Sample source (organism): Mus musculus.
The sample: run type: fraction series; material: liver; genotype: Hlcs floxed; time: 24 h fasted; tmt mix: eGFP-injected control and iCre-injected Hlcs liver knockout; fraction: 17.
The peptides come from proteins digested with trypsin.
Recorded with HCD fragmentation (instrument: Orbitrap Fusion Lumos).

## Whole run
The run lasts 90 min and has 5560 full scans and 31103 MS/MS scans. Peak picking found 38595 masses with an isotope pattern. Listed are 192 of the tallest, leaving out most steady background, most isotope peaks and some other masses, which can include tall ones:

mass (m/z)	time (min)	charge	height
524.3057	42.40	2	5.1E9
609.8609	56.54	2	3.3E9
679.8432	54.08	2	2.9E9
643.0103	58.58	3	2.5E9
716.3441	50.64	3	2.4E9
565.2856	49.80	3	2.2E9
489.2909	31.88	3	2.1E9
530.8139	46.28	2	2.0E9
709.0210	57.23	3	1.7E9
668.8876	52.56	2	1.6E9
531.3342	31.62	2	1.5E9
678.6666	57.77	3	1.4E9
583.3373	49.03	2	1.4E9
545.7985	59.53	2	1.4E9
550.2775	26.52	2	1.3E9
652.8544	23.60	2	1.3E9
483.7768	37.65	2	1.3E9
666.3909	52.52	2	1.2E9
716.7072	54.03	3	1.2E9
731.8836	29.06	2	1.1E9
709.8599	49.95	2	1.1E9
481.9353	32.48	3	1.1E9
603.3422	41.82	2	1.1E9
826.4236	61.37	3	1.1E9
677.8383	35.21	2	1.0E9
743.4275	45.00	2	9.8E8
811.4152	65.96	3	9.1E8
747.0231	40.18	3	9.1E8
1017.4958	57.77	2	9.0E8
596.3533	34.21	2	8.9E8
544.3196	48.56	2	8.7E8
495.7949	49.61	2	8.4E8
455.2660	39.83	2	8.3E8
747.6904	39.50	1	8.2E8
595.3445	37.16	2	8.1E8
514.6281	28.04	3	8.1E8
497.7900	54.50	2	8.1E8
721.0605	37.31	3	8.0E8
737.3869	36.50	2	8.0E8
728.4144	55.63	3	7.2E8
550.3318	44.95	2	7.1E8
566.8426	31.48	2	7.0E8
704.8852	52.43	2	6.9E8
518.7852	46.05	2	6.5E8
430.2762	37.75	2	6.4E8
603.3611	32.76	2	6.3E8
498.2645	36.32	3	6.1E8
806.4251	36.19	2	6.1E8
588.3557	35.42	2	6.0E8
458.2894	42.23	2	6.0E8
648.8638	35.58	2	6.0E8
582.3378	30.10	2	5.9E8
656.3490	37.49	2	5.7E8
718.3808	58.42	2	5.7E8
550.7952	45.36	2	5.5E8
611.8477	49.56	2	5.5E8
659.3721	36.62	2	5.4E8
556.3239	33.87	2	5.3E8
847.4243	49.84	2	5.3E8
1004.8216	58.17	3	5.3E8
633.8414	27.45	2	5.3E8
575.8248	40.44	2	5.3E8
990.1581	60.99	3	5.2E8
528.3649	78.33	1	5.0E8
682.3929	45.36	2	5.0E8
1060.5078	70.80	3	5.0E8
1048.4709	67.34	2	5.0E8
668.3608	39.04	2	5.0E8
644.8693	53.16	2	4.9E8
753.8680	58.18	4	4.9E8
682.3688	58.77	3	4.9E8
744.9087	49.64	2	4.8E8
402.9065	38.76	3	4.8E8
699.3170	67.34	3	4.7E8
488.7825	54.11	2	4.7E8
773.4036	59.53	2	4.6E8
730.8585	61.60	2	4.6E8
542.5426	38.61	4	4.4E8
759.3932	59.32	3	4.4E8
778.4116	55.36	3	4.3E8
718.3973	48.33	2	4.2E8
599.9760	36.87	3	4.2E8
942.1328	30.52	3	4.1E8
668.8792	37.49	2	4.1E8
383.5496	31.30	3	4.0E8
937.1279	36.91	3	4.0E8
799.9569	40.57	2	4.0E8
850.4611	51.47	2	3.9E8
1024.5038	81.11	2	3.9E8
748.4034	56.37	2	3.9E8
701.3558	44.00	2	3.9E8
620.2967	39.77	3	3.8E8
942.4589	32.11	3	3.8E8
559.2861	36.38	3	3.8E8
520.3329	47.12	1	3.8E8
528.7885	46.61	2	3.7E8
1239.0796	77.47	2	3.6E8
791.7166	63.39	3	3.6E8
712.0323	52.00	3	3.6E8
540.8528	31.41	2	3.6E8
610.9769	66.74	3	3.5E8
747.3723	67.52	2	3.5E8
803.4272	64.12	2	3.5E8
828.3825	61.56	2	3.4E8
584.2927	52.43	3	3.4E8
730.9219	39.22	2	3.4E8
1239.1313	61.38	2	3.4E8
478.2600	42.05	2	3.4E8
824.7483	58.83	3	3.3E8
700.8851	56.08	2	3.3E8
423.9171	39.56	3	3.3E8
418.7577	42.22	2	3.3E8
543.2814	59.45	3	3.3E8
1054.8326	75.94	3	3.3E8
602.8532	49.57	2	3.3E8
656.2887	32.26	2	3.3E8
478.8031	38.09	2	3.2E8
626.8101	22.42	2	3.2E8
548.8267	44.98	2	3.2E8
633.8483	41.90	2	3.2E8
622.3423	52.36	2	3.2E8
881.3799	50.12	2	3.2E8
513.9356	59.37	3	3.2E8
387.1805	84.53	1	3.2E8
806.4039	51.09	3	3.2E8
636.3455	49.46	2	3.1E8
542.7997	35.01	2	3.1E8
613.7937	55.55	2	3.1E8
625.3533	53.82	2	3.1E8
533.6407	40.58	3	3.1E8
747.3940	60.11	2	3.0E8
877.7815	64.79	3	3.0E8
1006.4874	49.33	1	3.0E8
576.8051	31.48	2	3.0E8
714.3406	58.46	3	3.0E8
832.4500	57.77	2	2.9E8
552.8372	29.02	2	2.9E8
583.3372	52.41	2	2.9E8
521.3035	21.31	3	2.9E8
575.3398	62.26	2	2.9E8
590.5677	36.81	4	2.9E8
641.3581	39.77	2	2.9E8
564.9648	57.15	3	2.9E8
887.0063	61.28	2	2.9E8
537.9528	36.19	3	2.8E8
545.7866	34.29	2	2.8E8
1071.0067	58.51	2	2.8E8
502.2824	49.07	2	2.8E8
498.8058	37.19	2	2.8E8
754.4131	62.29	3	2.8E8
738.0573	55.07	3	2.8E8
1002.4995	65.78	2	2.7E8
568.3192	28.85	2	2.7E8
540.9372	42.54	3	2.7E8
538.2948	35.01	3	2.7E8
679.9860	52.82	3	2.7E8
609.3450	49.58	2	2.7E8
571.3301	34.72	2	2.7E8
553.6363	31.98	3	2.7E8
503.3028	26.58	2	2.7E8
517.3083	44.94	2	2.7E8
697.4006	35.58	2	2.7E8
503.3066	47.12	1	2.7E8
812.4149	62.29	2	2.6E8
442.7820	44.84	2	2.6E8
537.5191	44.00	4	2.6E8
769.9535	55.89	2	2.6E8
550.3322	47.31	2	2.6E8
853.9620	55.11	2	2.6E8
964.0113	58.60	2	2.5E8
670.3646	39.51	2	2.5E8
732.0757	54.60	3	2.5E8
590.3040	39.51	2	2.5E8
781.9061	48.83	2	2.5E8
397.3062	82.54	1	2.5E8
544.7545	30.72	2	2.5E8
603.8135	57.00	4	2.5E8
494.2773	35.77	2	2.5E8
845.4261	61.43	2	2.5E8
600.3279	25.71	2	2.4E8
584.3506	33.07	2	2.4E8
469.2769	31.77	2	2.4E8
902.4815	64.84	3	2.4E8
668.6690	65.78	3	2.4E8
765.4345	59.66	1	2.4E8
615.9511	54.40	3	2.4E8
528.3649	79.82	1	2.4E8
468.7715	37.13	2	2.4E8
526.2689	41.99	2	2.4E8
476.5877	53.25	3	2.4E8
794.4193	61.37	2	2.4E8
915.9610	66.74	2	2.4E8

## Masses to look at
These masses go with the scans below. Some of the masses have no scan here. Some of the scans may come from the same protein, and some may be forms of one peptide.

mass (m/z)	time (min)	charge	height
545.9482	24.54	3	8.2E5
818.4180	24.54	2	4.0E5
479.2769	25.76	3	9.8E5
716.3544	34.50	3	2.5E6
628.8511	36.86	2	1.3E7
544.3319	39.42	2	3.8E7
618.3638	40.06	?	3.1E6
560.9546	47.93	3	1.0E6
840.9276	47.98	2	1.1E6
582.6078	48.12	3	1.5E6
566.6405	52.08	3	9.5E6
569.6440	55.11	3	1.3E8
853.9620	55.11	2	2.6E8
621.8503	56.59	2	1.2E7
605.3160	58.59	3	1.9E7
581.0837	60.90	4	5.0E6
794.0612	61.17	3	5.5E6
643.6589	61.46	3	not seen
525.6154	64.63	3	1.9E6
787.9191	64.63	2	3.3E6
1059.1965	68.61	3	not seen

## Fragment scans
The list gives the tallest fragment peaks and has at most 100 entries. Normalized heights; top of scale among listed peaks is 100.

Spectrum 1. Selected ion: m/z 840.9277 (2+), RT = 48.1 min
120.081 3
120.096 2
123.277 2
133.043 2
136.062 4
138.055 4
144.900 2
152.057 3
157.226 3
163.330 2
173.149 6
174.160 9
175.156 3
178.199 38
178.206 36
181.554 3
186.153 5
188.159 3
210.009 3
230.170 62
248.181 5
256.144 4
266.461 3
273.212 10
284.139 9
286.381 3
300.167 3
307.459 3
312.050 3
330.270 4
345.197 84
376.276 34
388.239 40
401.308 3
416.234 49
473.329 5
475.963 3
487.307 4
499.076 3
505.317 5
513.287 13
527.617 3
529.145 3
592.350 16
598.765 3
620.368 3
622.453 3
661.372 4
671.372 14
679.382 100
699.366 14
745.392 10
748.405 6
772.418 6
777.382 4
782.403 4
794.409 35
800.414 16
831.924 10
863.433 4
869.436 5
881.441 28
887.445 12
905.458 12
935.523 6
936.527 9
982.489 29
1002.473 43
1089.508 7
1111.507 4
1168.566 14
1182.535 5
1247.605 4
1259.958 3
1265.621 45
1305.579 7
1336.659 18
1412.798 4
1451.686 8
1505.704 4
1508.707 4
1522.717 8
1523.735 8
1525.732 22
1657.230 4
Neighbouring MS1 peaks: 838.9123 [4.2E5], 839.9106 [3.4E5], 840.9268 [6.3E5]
Leading candidate: (tmt)-DAPWTSN(deam)SSEK(tmt)
Probability: 99%
Protein: Vigilin (Hdlbp, Q8VDJ3)
Interpreted peaks: {"tag ion": 230.170, "int. PW-CO": 256.144, "int. PW": 284.139, "b1": 345.197, "y1": 376.276, "a2": 388.239, "b2": 416.234, "y2-H2O": 487.307, "y2": 505.317, "b3": 513.287, "y3": 592.350, "y4-H2O": 661.372, "a4": 671.372, "y4": 679.382, "b4": 699.366, "a5": 772.418, "y5-NH3": 777.382, "b5-H2O": 782.403, "y5": 794.409, "b5": 800.414, "prec-H2O²⁺": 831.924, "y6-H2O": 863.433, "b6-H2O": 869.436, "y6": 881.441, "b6": 887.445, "y7": 982.489, "b7": 1002.473, "b8": 1089.508, "y8": 1168.566, "y9-H2O": 1247.605, "y9": 1265.621, "b10": 1305.579, "y10": 1336.659}

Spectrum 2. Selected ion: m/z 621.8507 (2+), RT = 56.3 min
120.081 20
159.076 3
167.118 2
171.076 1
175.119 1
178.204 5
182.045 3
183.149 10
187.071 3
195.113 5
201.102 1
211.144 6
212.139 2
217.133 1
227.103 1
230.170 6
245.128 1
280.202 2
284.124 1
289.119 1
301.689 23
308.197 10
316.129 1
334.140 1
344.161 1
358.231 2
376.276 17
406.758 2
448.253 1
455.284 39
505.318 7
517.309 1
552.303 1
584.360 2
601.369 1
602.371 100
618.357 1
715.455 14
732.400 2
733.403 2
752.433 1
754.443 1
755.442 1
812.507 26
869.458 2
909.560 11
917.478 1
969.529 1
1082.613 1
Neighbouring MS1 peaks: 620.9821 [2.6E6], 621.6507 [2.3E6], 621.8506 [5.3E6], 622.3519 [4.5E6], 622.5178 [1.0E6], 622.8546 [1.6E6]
Leading candidate: DAFPPLPEK(tmt)
Probability: 99%
Protein: Vigilin (Hdlbp, Q8VDJ3)
Interpreted peaks: {"immonium F": 120.081, "a2": 159.076, "int. PP-CO": 167.118, "int. PL-CO": 183.149, "b2": 187.071, "int. PP": 195.113, "int. PL": 211.144, "int. FP-CO": 217.133, "int. PE": 227.103, "tag ion": 230.170, "int. FP": 245.128, "int. PPL": 308.197, "b3-H2O": 316.129, "b3": 334.140, "y4²⁺": 358.231, "y1": 376.276, "y5²⁺": 406.758, "y6²⁺": 455.284, "y2": 505.318, "y3-H2O": 584.360, "y3": 602.371, "y4": 715.455, "y5": 812.507, "y6": 909.560}

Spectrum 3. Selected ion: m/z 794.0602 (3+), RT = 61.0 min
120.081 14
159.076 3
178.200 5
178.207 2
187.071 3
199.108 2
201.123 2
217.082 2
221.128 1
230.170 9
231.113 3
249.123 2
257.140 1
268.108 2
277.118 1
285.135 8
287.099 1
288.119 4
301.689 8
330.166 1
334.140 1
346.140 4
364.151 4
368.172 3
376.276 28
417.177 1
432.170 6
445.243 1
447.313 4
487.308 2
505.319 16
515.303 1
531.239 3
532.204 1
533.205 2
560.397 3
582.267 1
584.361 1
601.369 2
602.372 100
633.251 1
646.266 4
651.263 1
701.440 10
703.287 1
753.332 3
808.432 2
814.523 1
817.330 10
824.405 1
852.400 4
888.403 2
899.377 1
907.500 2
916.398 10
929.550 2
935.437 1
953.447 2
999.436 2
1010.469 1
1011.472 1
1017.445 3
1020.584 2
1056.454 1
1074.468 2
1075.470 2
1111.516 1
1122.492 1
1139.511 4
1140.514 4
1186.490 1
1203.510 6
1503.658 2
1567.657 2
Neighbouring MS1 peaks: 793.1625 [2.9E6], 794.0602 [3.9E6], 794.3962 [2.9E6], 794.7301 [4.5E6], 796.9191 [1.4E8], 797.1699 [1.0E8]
Leading candidate: FHM(ox)VDGNVTGEFTDLVPEK(tmt)
Probability: 99%
Protein: Activator of 90 kDa heat shock protein ATPase homolog 1 (Ahsa1, Q8BK64)
Interpreted peaks: {"immonium F": 120.081, "int. TG": 159.076, "int. GE": 187.071, "int. VT": 201.123, "int. TD": 217.082, "int. FT-CO": 221.128, "tag ion": 230.170, "int. FT-H2O": 231.113, "int. FT": 249.123, "a2": 257.140, "int. EF": 277.118, "b2": 285.135, "int. DGN": 287.099, "int. TGE": 288.119, "y3²⁺": 301.689, "int. TDL": 330.166, "int. GEF": 334.140, "int. FTD-H2O": 346.140, "int. FTD": 364.151, "b3-CH4SO": 368.172, "y1": 376.276, "b3": 432.170, "y2-H2O": 487.308, "y2": 505.319, "b4": 531.239, "b5-CH4SO": 582.267, "y3-H2O": 584.361, "y3": 602.372, "b5": 646.266, "y4": 701.440, "b6": 703.287, "b7-CH4SO": 753.332, "y5": 814.523, "b7": 817.330, "b8-CH4SO": 852.400, "a8": 888.403, "b8-NH3": 899.377, "b8": 916.398, "y6": 929.550, "b9-CH4SO": 953.447, "b9-H2O": 999.436, "b10-CH4SO": 1010.469, "b10-CH4SO M+1": 1011.472, "b9": 1017.445, "b10-H2O": 1056.454, "b10": 1074.468, "b10 M+1": 1075.470, "b11-CH4SO": 1139.511, "b11-CH4SO M+1": 1140.514, "b11-NH3": 1186.490, "b11": 1203.510}

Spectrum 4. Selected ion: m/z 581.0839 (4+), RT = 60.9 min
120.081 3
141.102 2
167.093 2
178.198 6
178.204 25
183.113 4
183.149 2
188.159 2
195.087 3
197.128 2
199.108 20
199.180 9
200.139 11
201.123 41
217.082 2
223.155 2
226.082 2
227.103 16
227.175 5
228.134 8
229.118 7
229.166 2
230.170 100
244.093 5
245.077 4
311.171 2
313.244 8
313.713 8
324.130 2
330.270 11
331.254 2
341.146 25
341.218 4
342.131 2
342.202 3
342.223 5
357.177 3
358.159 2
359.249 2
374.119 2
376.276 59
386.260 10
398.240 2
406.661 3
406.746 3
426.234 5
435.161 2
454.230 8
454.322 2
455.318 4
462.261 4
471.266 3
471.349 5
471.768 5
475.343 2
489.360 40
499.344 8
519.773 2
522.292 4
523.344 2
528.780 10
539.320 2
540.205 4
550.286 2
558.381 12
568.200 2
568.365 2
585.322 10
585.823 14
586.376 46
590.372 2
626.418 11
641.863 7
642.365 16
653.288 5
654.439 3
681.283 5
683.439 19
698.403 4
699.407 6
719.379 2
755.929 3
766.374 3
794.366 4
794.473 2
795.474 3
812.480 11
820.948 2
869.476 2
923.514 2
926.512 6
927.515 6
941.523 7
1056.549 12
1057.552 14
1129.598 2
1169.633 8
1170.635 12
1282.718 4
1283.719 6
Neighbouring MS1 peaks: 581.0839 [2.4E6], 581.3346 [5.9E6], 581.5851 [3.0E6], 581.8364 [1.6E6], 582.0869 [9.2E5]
Leading candidate: DLK(tmt)PENILLDEEGHIK(tmt)
Probability: 99%
Protein: Ribosomal protein S6 kinase alpha-1 (Rps6ka1, P18653) (or a close relative)
Interpreted peaks: {"int. GH-CO": 167.093, "int. GH": 195.087, "int. PE-CO": 199.108, "int. IL-CO": 199.180, "int. NI-CO": 200.139, "a2": 201.123, "int. DE-CO": 217.082, "int. EN-H2O": 226.082, "int. PE": 227.103, "int. IL": 227.175, "int. NI": 228.134, "b2": 229.118, "tag ion": 230.170, "int. EN": 244.093, "int. DE": 245.077, "y3²⁺": 313.713, "int. EGH": 324.130, "int. PEN": 341.146, "int. NIL": 341.218, "int. LLD": 342.202, "int. ENI": 357.177, "int. LDE": 358.159, "y1-NH3": 359.249, "int. DEE": 374.119, "y1": 376.276, "int. PENI": 454.230, "int. K(tmt)P": 455.318, "y6-H2O²⁺": 462.261, "y6²⁺": 471.266, "y2-H2O": 471.349, "y2": 489.360, "y7-H2O²⁺": 519.773, "y7²⁺": 528.780, "a3": 558.381, "b3-H2O": 568.365, "y8²⁺": 585.322, "y8²⁺ M+1": 585.823, "b3": 586.376, "y3": 626.418, "y9²⁺": 641.863, "y10²⁺": 698.403, "y6-H2O": 923.514, "b6": 926.512, "b6 M+1": 927.515, "y6": 941.523, "y7": 1056.549, "y7 M+1": 1057.552, "y8": 1169.633, "y9": 1282.718, "y9 M+1": 1283.719}

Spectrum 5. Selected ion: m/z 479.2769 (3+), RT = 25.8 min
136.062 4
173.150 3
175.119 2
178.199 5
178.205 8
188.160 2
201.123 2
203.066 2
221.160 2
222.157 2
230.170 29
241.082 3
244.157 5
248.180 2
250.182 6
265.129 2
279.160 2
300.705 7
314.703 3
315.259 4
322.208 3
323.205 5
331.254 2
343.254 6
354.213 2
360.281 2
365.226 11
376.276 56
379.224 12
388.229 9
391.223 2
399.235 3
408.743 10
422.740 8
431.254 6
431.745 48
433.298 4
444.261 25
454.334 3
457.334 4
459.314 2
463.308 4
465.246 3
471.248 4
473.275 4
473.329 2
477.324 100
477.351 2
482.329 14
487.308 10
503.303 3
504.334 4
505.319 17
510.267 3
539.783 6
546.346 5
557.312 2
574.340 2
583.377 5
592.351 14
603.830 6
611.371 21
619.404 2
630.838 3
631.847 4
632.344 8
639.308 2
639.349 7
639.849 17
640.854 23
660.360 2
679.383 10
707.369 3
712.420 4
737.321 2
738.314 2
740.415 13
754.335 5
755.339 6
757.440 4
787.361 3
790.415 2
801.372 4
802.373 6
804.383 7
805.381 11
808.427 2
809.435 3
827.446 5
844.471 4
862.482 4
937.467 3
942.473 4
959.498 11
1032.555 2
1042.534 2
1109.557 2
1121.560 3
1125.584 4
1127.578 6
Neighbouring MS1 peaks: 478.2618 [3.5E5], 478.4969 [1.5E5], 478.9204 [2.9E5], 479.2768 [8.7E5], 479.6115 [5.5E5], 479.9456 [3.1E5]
Leading candidate: (tmt)-IREESN(deam)TK(tmt)
Probability: 99%
Protein: Vigilin (Hdlbp, Q8VDJ3)
Interpreted peaks: {"int. SN(deam)": 203.066, "tag ion": 230.170, "b2²⁺": 250.182, "b3²⁺": 314.703, "a1": 315.259, "b1": 343.254, "y1": 376.276, "b4²⁺": 379.224, "b5²⁺": 422.740, "y2-H2O": 459.314, "b6-H2O²⁺": 471.248, "prec-H2O³⁺": 473.275, "y2": 477.324, "b2-NH3": 482.329, "y3-H2O": 574.340, "y3": 592.351, "b3-NH3": 611.371, "y4": 679.383, "b4-NH3": 740.415, "b4": 757.440, "y5-H2O": 790.415, "y5": 808.427, "b5-NH3": 827.446, "b5": 844.471, "y6": 937.467, "b6-NH3": 942.473, "b6": 959.498, "b7-H2O": 1042.534}

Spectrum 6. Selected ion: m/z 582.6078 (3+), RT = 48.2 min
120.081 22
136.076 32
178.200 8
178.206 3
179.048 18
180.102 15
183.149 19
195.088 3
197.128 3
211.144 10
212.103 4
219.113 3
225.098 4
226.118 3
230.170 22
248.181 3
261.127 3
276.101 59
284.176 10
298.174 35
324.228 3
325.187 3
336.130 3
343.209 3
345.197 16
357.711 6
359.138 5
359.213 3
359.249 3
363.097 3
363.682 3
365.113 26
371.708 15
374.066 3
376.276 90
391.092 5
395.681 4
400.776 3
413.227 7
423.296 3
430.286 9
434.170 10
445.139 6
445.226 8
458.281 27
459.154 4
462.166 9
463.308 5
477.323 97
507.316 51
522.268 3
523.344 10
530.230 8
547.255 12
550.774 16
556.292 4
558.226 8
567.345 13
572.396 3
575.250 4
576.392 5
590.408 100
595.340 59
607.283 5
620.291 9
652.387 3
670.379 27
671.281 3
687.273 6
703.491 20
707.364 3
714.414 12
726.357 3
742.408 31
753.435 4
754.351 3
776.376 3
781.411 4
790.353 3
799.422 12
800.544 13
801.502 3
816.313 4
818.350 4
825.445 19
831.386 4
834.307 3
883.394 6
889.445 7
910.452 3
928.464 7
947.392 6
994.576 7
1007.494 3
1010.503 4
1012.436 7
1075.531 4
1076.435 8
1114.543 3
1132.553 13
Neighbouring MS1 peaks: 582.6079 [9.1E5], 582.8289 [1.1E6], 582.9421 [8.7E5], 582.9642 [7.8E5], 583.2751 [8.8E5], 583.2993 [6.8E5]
Leading candidate: LM(ox)ESHGFEEYMK(tmt)
Probability: 98%
Protein: Fatty acid-binding protein 5 (Fabp5, Q05816)
Interpreted peaks: {"immonium F": 120.081, "immonium Y": 136.076, "b2-CH4SO": 197.128, "tag ion": 230.170, "b2": 261.127, "y1-NH3": 359.249, "y1": 376.276, "y2": 507.316, "b6-CH4SO": 607.283, "y3": 670.379, "b6": 671.281, "b7-CH4SO": 754.351, "y4-H2O": 781.411, "a7": 790.353, "y4": 799.422, "b7": 818.350, "b8-CH4SO": 883.394, "y5-H2O": 910.452, "y5": 928.464, "b8": 947.392, "b9-CH4SO": 1012.436, "y6": 1075.531, "b9": 1076.435, "y7-H2O": 1114.543, "y7": 1132.553}

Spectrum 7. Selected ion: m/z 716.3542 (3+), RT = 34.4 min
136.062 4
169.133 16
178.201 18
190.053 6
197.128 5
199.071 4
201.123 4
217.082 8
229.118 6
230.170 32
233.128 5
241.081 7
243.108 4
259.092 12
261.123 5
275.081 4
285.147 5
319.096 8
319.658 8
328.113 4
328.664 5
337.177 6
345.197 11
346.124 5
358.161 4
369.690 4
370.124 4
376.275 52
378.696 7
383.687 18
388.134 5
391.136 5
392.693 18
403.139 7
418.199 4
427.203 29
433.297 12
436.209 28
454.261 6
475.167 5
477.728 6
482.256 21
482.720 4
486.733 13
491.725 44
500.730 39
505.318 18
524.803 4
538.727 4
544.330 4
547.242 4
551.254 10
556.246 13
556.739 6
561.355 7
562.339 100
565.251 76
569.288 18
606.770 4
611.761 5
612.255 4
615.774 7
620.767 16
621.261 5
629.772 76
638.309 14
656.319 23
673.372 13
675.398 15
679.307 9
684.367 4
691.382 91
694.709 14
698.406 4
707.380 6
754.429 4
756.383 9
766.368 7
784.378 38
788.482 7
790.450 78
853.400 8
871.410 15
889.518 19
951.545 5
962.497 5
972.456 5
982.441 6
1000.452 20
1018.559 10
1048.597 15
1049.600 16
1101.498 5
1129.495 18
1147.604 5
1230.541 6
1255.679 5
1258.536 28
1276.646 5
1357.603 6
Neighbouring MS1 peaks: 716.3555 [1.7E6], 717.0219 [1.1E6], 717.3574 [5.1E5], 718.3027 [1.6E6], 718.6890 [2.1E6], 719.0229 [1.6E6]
Leading candidate: (tmt)-DHSSQSEEEVVEGEK(tmt)
Probability: 99%
Protein: BCL2/adenovirus E1B 19 kDa protein-interacting protein 3-like (Bnip3l, Q9Z2F7)
Interpreted peaks: {"int. SE-H2O": 199.071, "int. EV-CO": 201.123, "int. SE": 217.082, "int. EV": 229.118, "tag ion": 230.170, "int. EE-H2O": 241.081, "int. EE": 259.092, "b3²⁺": 285.147, "b4-H2O²⁺": 319.658, "int. SEE-H2O": 328.113, "b4²⁺": 328.664, "b1": 345.197, "int. SEE": 346.124, "int. EEV": 358.161, "int. EEE-H2O": 370.124, "y1": 376.275, "b5-H2O²⁺": 383.687, "int. EEE": 388.134, "b5²⁺": 392.693, "b6-H2O²⁺": 427.203, "b6²⁺": 436.209, "a2": 454.261, "int. SEEE": 475.167, "b2": 482.256, "b7-H2O²⁺": 491.725, "b7²⁺": 500.730, "y2": 505.318, "y3-H2O": 544.330, "b8-H2O²⁺": 556.246, "b8-NH3²⁺": 556.739, "y3": 562.339, "b8²⁺": 565.251, "b3": 569.288, "b9-H2O²⁺": 620.767, "b9-NH3²⁺": 621.261, "b9²⁺": 629.772, "b4-H2O": 638.309, "b4": 656.319, "y4-H2O": 673.372, "b10²⁺": 679.307, "y4": 691.382, "a5": 756.383, "b5-H2O": 766.368, "b5": 784.378, "y5": 790.450, "b6-H2O": 853.400, "b6": 871.410, "y6": 889.518, "a7": 972.456, "b7-H2O": 982.441, "b7": 1000.452, "y7": 1018.559, "a8": 1101.498, "b8": 1129.495, "y8": 1147.604, "a9": 1230.541, "b9": 1258.536, "y9": 1276.646, "b10": 1357.603}

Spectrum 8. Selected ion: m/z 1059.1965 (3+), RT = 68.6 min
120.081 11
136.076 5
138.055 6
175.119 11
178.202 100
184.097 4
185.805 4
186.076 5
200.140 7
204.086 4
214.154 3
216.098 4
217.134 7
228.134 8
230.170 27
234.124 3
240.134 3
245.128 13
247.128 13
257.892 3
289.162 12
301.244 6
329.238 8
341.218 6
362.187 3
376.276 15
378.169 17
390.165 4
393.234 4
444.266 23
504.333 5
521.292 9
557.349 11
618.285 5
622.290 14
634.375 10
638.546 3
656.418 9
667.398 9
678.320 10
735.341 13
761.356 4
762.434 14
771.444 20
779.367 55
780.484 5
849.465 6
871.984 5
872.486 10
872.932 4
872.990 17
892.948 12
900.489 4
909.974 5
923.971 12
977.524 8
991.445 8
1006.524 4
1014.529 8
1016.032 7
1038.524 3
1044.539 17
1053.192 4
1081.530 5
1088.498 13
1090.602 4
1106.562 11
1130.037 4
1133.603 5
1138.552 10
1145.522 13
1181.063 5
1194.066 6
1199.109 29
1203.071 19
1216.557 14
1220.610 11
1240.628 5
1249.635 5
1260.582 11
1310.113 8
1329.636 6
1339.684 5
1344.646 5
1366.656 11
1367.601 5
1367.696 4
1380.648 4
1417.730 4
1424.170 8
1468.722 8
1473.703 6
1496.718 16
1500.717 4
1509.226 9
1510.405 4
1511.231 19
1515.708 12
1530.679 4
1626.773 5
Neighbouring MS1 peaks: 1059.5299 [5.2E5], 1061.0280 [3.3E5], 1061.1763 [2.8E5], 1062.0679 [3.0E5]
Leading candidate: (tmt)-VDLVDENFTELRGEIAGPPDTPYEGGR
Probability: 99%
Protein: Ubiquitin-conjugating enzyme E2 K (Ube2k, P61087)
Interpreted peaks: {"immonium F": 120.081, "immonium Y": 136.076, "y1": 175.119, "tag ion": 230.170, "y3": 289.162, "a1": 301.244, "b1": 329.238, "int. PYE": 390.165, "b2": 444.266, "b3": 557.349, "b4": 656.418, "y6": 678.320, "y7-H2O": 761.356, "b5": 771.444, "y7": 779.367, "a6": 872.486, "y17²⁺": 892.948, "b6": 900.489, "b14²⁺": 923.971, "y9": 991.445, "b7": 1014.529, "b16²⁺": 1016.032, "b17²⁺": 1044.539, "prec-H2O³⁺": 1053.192, "y20²⁺": 1081.530, "y10": 1088.498, "y21-NH3²⁺": 1130.037, "y21²⁺": 1138.552, "y11": 1145.522, "y22-H2O²⁺": 1194.066, "b20²⁺": 1199.109, "y22²⁺": 1203.071, "y12": 1216.557, "b21-H2O²⁺": 1240.628, "b21²⁺": 1249.635, "y23²⁺": 1260.582, "y24²⁺": 1310.113, "y13": 1329.636, "y25²⁺": 1366.656, "y26²⁺": 1424.170, "y15": 1515.708}

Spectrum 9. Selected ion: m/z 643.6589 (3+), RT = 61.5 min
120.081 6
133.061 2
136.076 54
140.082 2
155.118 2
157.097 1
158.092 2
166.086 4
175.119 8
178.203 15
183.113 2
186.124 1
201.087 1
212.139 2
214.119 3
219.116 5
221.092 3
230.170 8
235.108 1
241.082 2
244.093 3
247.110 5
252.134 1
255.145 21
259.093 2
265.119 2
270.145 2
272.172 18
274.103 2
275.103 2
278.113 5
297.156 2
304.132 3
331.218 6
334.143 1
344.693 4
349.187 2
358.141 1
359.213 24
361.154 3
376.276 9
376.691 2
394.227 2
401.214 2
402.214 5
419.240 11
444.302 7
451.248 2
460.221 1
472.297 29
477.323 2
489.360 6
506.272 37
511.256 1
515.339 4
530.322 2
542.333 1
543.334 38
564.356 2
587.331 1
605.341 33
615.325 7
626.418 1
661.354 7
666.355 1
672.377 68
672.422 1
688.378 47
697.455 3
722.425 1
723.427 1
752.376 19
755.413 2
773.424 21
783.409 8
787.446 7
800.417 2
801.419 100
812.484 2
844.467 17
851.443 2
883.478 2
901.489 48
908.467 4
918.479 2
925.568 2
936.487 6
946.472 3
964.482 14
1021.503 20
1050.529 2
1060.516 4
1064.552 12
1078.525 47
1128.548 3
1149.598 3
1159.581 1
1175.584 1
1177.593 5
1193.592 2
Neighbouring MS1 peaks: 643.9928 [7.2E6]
Leading candidate: (tmt)-EIAEEYGGVM(ox)VSFPR
Probability: 99%
Protein: Vigilin (Hdlbp, Q8VDJ3)
Interpreted peaks: {"immonium F": 120.081, "immonium Y": 136.076, "int. GV": 157.097, "y1-NH3": 158.092, "y1": 175.119, "int. AE": 201.087, "int. GGV": 214.119, "int. VM(ox)-CO": 219.116, "int. YG": 221.092, "tag ion": 230.170, "int. SF": 235.108, "int. EE-H2O": 241.082, "int. VM(ox)": 247.110, "y2-NH3": 255.145, "int. EE": 259.093, "y2": 272.172, "int. YGG": 278.113, "int. GVM(ox)": 304.132, "a1": 331.218, "int. M(ox)VS": 334.143, "y6-CH4SO²⁺": 344.693, "b1": 359.213, "int. GGVM(ox)": 361.154, "y6²⁺": 376.691, "y3-NH3": 402.214, "y3": 419.240, "a2": 444.302, "b2": 472.297, "y4": 506.272, "a3": 515.339, "b3": 543.334, "y5-H2O": 587.331, "y5": 605.341, "b4": 672.377, "y6-CH4SO": 688.378, "y6": 752.376, "a5": 773.424, "b5-H2O": 783.409, "y7-CH4SO": 787.446, "b5": 801.419, "y8-CH4SO": 844.467, "y7": 851.443, "y9-CH4SO": 901.489, "y8": 908.467, "a6": 936.487, "b6-H2O": 946.472, "b6": 964.482, "b7": 1021.503, "a8": 1050.529, "b8-H2O": 1060.516, "y10-CH4SO": 1064.552, "b8": 1078.525, "y10": 1128.548, "a9": 1149.598, "b9-H2O": 1159.581, "b9": 1177.593, "y11-CH4SO": 1193.592}

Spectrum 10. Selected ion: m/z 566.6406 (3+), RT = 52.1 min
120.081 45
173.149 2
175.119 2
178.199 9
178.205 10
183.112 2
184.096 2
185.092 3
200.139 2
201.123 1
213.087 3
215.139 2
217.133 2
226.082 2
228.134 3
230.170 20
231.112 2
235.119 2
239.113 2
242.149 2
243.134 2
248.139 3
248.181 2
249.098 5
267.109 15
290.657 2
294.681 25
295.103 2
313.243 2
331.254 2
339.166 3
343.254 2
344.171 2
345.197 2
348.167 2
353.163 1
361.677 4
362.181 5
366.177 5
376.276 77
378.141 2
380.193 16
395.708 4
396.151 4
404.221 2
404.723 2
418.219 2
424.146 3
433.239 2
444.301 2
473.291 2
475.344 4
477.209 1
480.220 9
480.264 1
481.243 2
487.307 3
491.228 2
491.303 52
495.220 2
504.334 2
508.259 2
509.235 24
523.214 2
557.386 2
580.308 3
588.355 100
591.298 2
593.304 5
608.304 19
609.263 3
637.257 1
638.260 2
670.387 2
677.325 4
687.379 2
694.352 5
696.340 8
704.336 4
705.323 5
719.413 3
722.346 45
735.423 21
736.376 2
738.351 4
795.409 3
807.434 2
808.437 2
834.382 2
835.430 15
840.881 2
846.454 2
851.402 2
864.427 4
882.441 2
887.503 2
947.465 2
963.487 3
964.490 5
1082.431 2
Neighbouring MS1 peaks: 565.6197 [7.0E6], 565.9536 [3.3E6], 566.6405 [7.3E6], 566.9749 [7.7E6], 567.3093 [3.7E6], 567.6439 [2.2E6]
Leading candidate: LEHEVNIQFPDK(tmt)
Probability: 99%
Protein: Vigilin (Hdlbp, Q8VDJ3)
Interpreted peaks: {"immonium F": 120.081, "int. PD-CO": 185.092, "int. NI-CO": 200.139, "int. PD": 213.087, "a2": 215.139, "int. NI": 228.134, "tag ion": 230.170, "int. EH-CO": 239.113, "int. IQ": 242.149, "b2": 243.134, "int. EH-H2O": 249.098, "int. EH": 267.109, "y3²⁺": 294.681, "int. HEV-H2O": 348.167, "b6-NH3²⁺": 353.163, "b6²⁺": 361.677, "b3-H2O": 362.181, "int. HEV": 366.177, "y1": 376.276, "int. EHE-H2O": 378.141, "b3": 380.193, "int. EHE": 396.151, "b7²⁺": 418.219, "y2-H2O": 473.291, "int. HEVN": 480.220, "a4": 481.243, "b4-H2O": 491.228, "y2": 491.303, "int. EHEV": 495.220, "b4": 509.235, "a5": 580.308, "y3": 588.355, "b5": 608.304, "a6": 694.352, "b6-H2O": 704.336, "b6-NH3": 705.323, "b6": 722.346, "y4": 735.423, "a7": 807.434, "b7": 835.430, "y5-NH3": 846.454, "b8": 963.487}

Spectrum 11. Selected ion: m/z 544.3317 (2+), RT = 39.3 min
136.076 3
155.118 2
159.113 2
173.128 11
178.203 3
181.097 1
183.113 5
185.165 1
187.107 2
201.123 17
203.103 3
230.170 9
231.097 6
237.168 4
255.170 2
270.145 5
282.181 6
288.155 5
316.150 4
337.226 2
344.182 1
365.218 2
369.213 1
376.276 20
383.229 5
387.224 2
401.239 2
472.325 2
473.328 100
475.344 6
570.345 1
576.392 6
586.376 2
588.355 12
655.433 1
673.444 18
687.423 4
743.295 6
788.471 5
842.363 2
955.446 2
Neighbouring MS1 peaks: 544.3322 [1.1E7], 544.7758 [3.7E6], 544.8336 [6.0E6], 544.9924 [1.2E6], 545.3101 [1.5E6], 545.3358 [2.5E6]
Leading candidate: LSVTVDPK(tmt)
Probability: 99%
Protein: Vigilin (Hdlbp, Q8VDJ3)
Interpreted peaks: {"int. SV-CO": 159.113, "a2": 173.128, "b2-H2O": 183.113, "int. SV": 187.107, "b2": 201.123, "tag ion": 230.170, "int. SVT-H2O": 270.145, "b3-H2O": 282.181, "int. SVT": 288.155, "int. TVD": 316.150, "y1": 376.276, "b4-H2O": 383.229, "int. SVTV": 387.224, "b4": 401.239, "y2": 473.328, "y3-H2O": 570.345, "y3": 588.355, "y4": 687.423, "y5": 788.471}

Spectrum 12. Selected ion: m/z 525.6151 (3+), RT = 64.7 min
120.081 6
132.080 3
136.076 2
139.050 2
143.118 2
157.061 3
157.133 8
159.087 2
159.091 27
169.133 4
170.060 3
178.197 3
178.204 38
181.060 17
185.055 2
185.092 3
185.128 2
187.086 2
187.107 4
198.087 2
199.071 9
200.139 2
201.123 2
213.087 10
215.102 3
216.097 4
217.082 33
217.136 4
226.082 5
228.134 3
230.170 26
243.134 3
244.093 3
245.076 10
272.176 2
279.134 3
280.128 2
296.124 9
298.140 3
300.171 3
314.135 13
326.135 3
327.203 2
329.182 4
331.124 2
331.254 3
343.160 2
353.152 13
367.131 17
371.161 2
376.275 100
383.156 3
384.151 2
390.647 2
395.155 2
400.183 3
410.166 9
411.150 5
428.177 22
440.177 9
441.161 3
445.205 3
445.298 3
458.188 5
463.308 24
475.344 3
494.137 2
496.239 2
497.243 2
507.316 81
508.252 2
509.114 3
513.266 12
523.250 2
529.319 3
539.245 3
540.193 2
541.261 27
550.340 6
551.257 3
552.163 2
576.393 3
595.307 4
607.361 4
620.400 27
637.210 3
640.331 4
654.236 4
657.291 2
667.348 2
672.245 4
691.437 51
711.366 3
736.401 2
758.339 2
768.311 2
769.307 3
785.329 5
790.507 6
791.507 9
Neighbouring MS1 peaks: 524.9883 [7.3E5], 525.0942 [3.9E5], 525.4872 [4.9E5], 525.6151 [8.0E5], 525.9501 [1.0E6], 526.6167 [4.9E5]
Leading candidate: DEPDTNLVALMK(tmt)
Probability: 99%
Protein: Activator of 90 kDa heat shock protein ATPase homolog 1 (Ahsa1, Q8BK64)
Interpreted peaks: {"int. AL-CO": 157.133, "int. PD-CO": 185.092, "int. AL": 185.128, "int. TN-H2O": 198.087, "int. NL-CO": 200.139, "int. PD": 213.087, "int. TN": 216.097, "a2": 217.082, "int. NL": 228.134, "tag ion": 230.170, "b2": 245.076, "a3": 314.135, "int. NLV": 327.203, "int. TNL": 329.182, "int. DTN": 331.124, "y1": 376.275, "int. PDTN": 428.177, "y2": 507.316, "b5-H2O": 540.193, "int. PDTNL": 541.261, "y3": 620.400, "int. PDTNLV": 640.331, "b6-H2O": 654.236, "b6": 672.245, "y4": 691.437, "b7-NH3": 768.311, "b7": 785.329, "y5": 790.507}

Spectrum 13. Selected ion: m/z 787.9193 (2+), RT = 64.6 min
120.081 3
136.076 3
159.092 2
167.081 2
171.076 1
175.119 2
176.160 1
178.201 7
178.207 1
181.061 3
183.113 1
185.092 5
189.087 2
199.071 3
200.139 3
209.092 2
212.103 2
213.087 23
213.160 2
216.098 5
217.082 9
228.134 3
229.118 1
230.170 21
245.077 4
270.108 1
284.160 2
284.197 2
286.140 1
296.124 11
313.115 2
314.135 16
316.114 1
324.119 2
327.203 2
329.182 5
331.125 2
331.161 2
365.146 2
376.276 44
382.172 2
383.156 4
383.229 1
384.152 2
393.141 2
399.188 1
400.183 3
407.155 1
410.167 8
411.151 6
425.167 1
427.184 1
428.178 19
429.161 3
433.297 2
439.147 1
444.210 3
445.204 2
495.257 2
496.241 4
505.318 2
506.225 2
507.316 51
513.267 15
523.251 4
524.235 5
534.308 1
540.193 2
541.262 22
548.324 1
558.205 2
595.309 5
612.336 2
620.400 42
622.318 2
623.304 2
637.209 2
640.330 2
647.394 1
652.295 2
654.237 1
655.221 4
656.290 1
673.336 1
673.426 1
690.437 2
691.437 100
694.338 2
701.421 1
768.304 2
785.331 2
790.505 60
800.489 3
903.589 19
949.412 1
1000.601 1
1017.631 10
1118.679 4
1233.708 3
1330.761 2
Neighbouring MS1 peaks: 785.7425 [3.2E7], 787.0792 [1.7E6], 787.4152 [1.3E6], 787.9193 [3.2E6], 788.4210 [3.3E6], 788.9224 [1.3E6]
Same neutral mass as scan 12, in a different charge state and at about the same time. Recurring here: that scan's b2, b7, y1, y2, y3, y4 and y5.
Leading candidate: DEPDTNLVALMK(tmt)
Probability: 99%
Protein: Activator of 90 kDa heat shock protein ATPase homolog 1 (Ahsa1, Q8BK64)
Interpreted peaks: {"int. PD-CO": 185.092, "int. NL-CO": 200.139, "int. PD": 213.087, "int. LV": 213.160, "int. TN": 216.098, "a2": 217.082, "int. NL": 228.134, "tag ion": 230.170, "b2": 245.077, "int. LVA": 284.197, "int. DTN-H2O": 313.115, "a3": 314.135, "b3-H2O": 324.119, "int. NLV": 327.203, "int. TNL": 329.182, "int. DTN": 331.125, "y1": 376.276, "int. PDTN": 428.178, "b4-H2O": 439.147, "int. DTNL": 444.210, "y2": 507.316, "b5-H2O": 540.193, "int. PDTNL": 541.262, "b5": 558.205, "y3": 620.400, "int. PDTNLV": 640.330, "b6-H2O": 654.237, "b6-NH3": 655.221, "y4-H2O": 673.426, "y4": 691.437, "b7-NH3": 768.304, "b7": 785.331, "y5": 790.505, "y6": 903.589, "y7-NH3": 1000.601, "y7": 1017.631, "y8": 1118.679, "y9": 1233.708, "y10": 1330.761}

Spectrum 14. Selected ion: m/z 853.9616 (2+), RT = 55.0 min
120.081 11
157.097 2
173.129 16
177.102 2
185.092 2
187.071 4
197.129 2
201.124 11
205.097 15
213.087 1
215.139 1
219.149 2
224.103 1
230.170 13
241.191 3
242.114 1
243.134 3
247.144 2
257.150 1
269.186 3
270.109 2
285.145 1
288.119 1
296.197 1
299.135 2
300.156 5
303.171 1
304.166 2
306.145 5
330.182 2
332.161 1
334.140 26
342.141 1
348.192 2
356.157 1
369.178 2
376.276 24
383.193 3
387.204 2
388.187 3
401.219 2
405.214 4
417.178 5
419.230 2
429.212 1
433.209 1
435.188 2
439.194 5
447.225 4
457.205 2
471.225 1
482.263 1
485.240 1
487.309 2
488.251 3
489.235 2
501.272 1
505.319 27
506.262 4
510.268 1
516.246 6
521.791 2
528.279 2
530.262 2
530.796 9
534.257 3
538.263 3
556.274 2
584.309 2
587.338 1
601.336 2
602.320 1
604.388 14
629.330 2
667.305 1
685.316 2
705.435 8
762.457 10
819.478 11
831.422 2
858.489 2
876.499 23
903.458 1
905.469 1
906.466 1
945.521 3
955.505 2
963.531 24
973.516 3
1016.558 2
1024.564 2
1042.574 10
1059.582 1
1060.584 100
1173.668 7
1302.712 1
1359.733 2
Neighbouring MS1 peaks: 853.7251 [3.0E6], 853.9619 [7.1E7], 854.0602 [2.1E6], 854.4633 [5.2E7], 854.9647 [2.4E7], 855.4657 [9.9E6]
Leading candidate: TVFGELPSGGGTVEK(tmt)
Probability: 99%
Protein: Galactose mutarotase (Galm, Q8K157)
Interpreted peaks: {"immonium F": 120.081, "int. PS-CO": 157.097, "a2": 173.129, "int. FG-CO": 177.102, "int. PS": 185.092, "int. GE": 187.071, "b2": 201.124, "int. FG": 205.097, "int. EL-CO": 215.139, "int. VF-CO": 219.149, "int. PSG-H2O": 224.103, "tag ion": 230.170, "int. PSG": 242.114, "int. EL": 243.134, "int. VF": 247.144, "int. PSGG": 299.135, "int. GEL": 300.156, "int. VFG": 304.166, "b3-H2O": 330.182, "int. FGE": 334.140, "b3": 348.192, "int. PSGGG": 356.157, "y1": 376.276, "b4-H2O": 387.204, "b4": 405.214, "int. VFGE": 433.209, "int. FGEL": 447.225, "int. PSGGGT": 457.205, "y2-H2O": 487.309, "y2": 505.319, "a5": 506.262, "b5-H2O": 516.246, "y9-H2O²⁺": 521.791, "y9²⁺": 530.796, "b5": 534.257, "y10²⁺": 587.338, "y3": 604.388, "b6-H2O": 629.330, "y4": 705.435, "y5": 762.457, "y6": 819.478, "b8": 831.422, "y7-H2O": 858.489, "y7": 876.499, "y8-H2O": 945.521, "y8": 963.531, "y9-H2O": 1042.574, "y9": 1060.584, "y10": 1173.668, "y11": 1302.712, "y12": 1359.733}

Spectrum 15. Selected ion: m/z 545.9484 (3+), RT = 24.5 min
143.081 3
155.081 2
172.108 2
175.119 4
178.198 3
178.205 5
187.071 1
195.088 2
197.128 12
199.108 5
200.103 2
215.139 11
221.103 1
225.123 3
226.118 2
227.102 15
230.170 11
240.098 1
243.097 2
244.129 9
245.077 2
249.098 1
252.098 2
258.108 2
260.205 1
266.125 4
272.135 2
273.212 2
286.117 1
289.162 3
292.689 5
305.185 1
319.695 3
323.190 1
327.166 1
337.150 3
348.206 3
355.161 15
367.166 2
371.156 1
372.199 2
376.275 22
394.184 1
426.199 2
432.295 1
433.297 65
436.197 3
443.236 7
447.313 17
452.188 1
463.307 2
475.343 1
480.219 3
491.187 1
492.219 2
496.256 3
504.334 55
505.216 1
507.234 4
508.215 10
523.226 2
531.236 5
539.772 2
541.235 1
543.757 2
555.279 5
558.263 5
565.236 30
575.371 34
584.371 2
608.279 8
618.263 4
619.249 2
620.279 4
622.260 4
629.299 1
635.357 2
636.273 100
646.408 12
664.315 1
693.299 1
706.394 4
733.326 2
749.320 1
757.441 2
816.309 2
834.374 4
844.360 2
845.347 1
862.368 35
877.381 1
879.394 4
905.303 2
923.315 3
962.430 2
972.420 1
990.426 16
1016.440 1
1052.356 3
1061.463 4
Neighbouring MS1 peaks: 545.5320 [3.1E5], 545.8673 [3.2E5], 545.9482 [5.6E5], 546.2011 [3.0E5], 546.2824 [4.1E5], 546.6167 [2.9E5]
Leading candidate: (ac)-AEQHGAPEQAAAGK(tmt)
Probability: 99%
Protein: Beta-crystallin B3 (Crybb3, Q9JJU9)
Interpreted peaks: {"int. AA": 143.081, "int. QA-CO": 172.108, "int. HG": 195.088, "int. PE-CO": 199.108, "int. QA": 200.103, "int. GAP": 226.118, "int. PE": 227.102, "tag ion": 230.170, "int. EQ-H2O": 240.098, "b2": 243.097, "int. EQ": 258.108, "int. QH": 266.125, "int. PEQ-H2O": 337.150, "int. PEQ": 355.161, "b7²⁺": 367.166, "b3": 371.156, "y1": 376.275, "int. QHGA": 394.184, "int. APEQ": 426.199, "y2": 433.297, "int. EQHG": 452.188, "a4": 480.219, "b4-NH3": 491.187, "y3": 504.334, "b4": 508.215, "b10²⁺": 531.236, "b5": 565.236, "y4": 575.371, "a6": 608.279, "b6-H2O": 618.263, "b6-NH3": 619.249, "b6": 636.273, "y5": 646.408, "b7": 733.326, "y6-NH3": 757.441, "a8": 834.374, "b8-H2O": 844.360, "b8-NH3": 845.347, "b8": 862.368, "a9": 962.430, "b9-H2O": 972.420, "b9": 990.426, "b10": 1061.463}

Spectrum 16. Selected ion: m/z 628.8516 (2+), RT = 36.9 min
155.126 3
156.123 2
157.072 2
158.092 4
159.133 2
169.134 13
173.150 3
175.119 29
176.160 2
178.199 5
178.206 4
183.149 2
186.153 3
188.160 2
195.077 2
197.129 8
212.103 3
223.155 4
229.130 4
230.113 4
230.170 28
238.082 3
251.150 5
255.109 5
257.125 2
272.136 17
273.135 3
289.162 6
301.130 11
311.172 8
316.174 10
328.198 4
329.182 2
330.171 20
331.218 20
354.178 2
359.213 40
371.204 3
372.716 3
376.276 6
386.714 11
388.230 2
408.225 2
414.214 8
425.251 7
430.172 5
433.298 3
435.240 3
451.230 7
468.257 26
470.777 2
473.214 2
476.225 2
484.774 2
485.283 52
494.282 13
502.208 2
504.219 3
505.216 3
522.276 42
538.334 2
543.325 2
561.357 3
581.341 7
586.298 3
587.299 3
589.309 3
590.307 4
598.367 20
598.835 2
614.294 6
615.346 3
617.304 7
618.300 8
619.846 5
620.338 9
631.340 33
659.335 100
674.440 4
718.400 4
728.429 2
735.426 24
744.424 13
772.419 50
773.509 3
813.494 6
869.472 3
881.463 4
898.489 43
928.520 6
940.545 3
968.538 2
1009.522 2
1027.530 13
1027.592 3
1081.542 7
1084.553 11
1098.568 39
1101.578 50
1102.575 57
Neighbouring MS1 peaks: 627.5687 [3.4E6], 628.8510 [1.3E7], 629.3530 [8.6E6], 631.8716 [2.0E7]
Leading candidate: (tmt)-EYHLPVNR
Probability: 99%
Protein: Galactose mutarotase (Galm, Q8K157)
Interpreted peaks: {"y1-NH3": 158.092, "int. PV-CO": 169.134, "y1": 175.119, "int. PV": 197.129, "int. HL-CO": 223.155, "tag ion": 230.170, "int. HL": 251.150, "y2-NH3": 272.136, "int. YH-CO": 273.135, "y2": 289.162, "int. YH": 301.130, "int. PVN": 311.172, "a1": 331.218, "b1": 359.213, "y3-NH3": 371.204, "b4²⁺": 386.714, "y3": 388.230, "int. YHL": 414.214, "b5²⁺": 435.240, "y4-NH3": 468.257, "b6²⁺": 484.774, "y4": 485.283, "a2": 494.282, "b2": 522.276, "y5-NH3": 581.341, "y5": 598.367, "prec-H2O²⁺": 619.846, "prec-NH3²⁺": 620.338, "a3": 631.340, "b3": 659.335, "y6-NH3": 718.400, "y6": 735.426, "a4": 744.424, "b4": 772.419, "b5": 869.472, "y7-NH3": 881.463, "y7": 898.489, "a6": 940.545, "b6": 968.538}

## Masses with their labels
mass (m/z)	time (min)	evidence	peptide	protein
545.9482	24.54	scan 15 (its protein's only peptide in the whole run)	(ac)-AEQHGAPEQAAAGK(tmt)	Crybb3 (rests on one peptide)
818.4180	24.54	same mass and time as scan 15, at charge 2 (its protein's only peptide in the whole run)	(ac)-AEQHGAPEQAAAGK(tmt)	Crybb3 (rests on one peptide)
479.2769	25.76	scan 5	(tmt)-IREESN(deam)TK(tmt)	Hdlbp
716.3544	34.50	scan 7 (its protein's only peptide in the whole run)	(tmt)-DHSSQSEEEVVEGEK(tmt)	Bnip3l (rests on one peptide)
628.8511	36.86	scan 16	(tmt)-EYHLPVNR	Galm
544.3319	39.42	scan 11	LSVTVDPK(tmt)	Hdlbp
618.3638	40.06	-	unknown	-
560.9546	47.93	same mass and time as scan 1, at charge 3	(tmt)-DAPWTSN(deam)SSEK(tmt)	Hdlbp
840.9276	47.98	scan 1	(tmt)-DAPWTSN(deam)SSEK(tmt)	Hdlbp
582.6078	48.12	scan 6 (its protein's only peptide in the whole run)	LM(ox)ESHGFEEYMK(tmt)	Fabp5 (rests on one peptide)
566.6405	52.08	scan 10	LEHEVNIQFPDK(tmt)	Hdlbp
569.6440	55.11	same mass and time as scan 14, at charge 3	TVFGELPSGGGTVEK(tmt)	Galm
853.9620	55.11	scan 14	TVFGELPSGGGTVEK(tmt)	Galm
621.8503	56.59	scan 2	DAFPPLPEK(tmt)	Hdlbp
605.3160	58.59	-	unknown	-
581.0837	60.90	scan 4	DLK(tmt)PENILLDEEGHIK(tmt)	Rps6ka1 (or a close relative)
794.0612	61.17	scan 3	FHM(ox)VDGNVTGEFTDLVPEK(tmt)	Ahsa1
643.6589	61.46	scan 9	(tmt)-EIAEEYGGVM(ox)VSFPR	Hdlbp
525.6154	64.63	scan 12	DEPDTNLVALMK(tmt)	Ahsa1
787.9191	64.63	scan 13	DEPDTNLVALMK(tmt)	Ahsa1
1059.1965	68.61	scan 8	(tmt)-VDLVDENFTELRGEIAGPPDTPYEGGR	Ube2k

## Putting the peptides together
- Scans 1, 2, 5, 9, 10 and 11: 6 peptides of Vigilin (Hdlbp, Q8VDJ3). These scans cover residues 42-50, 607-614, 825-839, 1055-1062, 1080-1091 and 1230-1240 of its 1268 residues.
- Scans 3, 12 and 13: 2 peptides of Activator of 90 kDa heat shock protein ATPase homolog 1 (Ahsa1, Q8BK64). These scans cover residues 126-137 and 250-268 of its 338 residues.
- Scans 14 and 16: 2 peptides of Galactose mutarotase (Galm, Q8K157). These scans cover residues 7-21 and 94-101 of its 342 residues.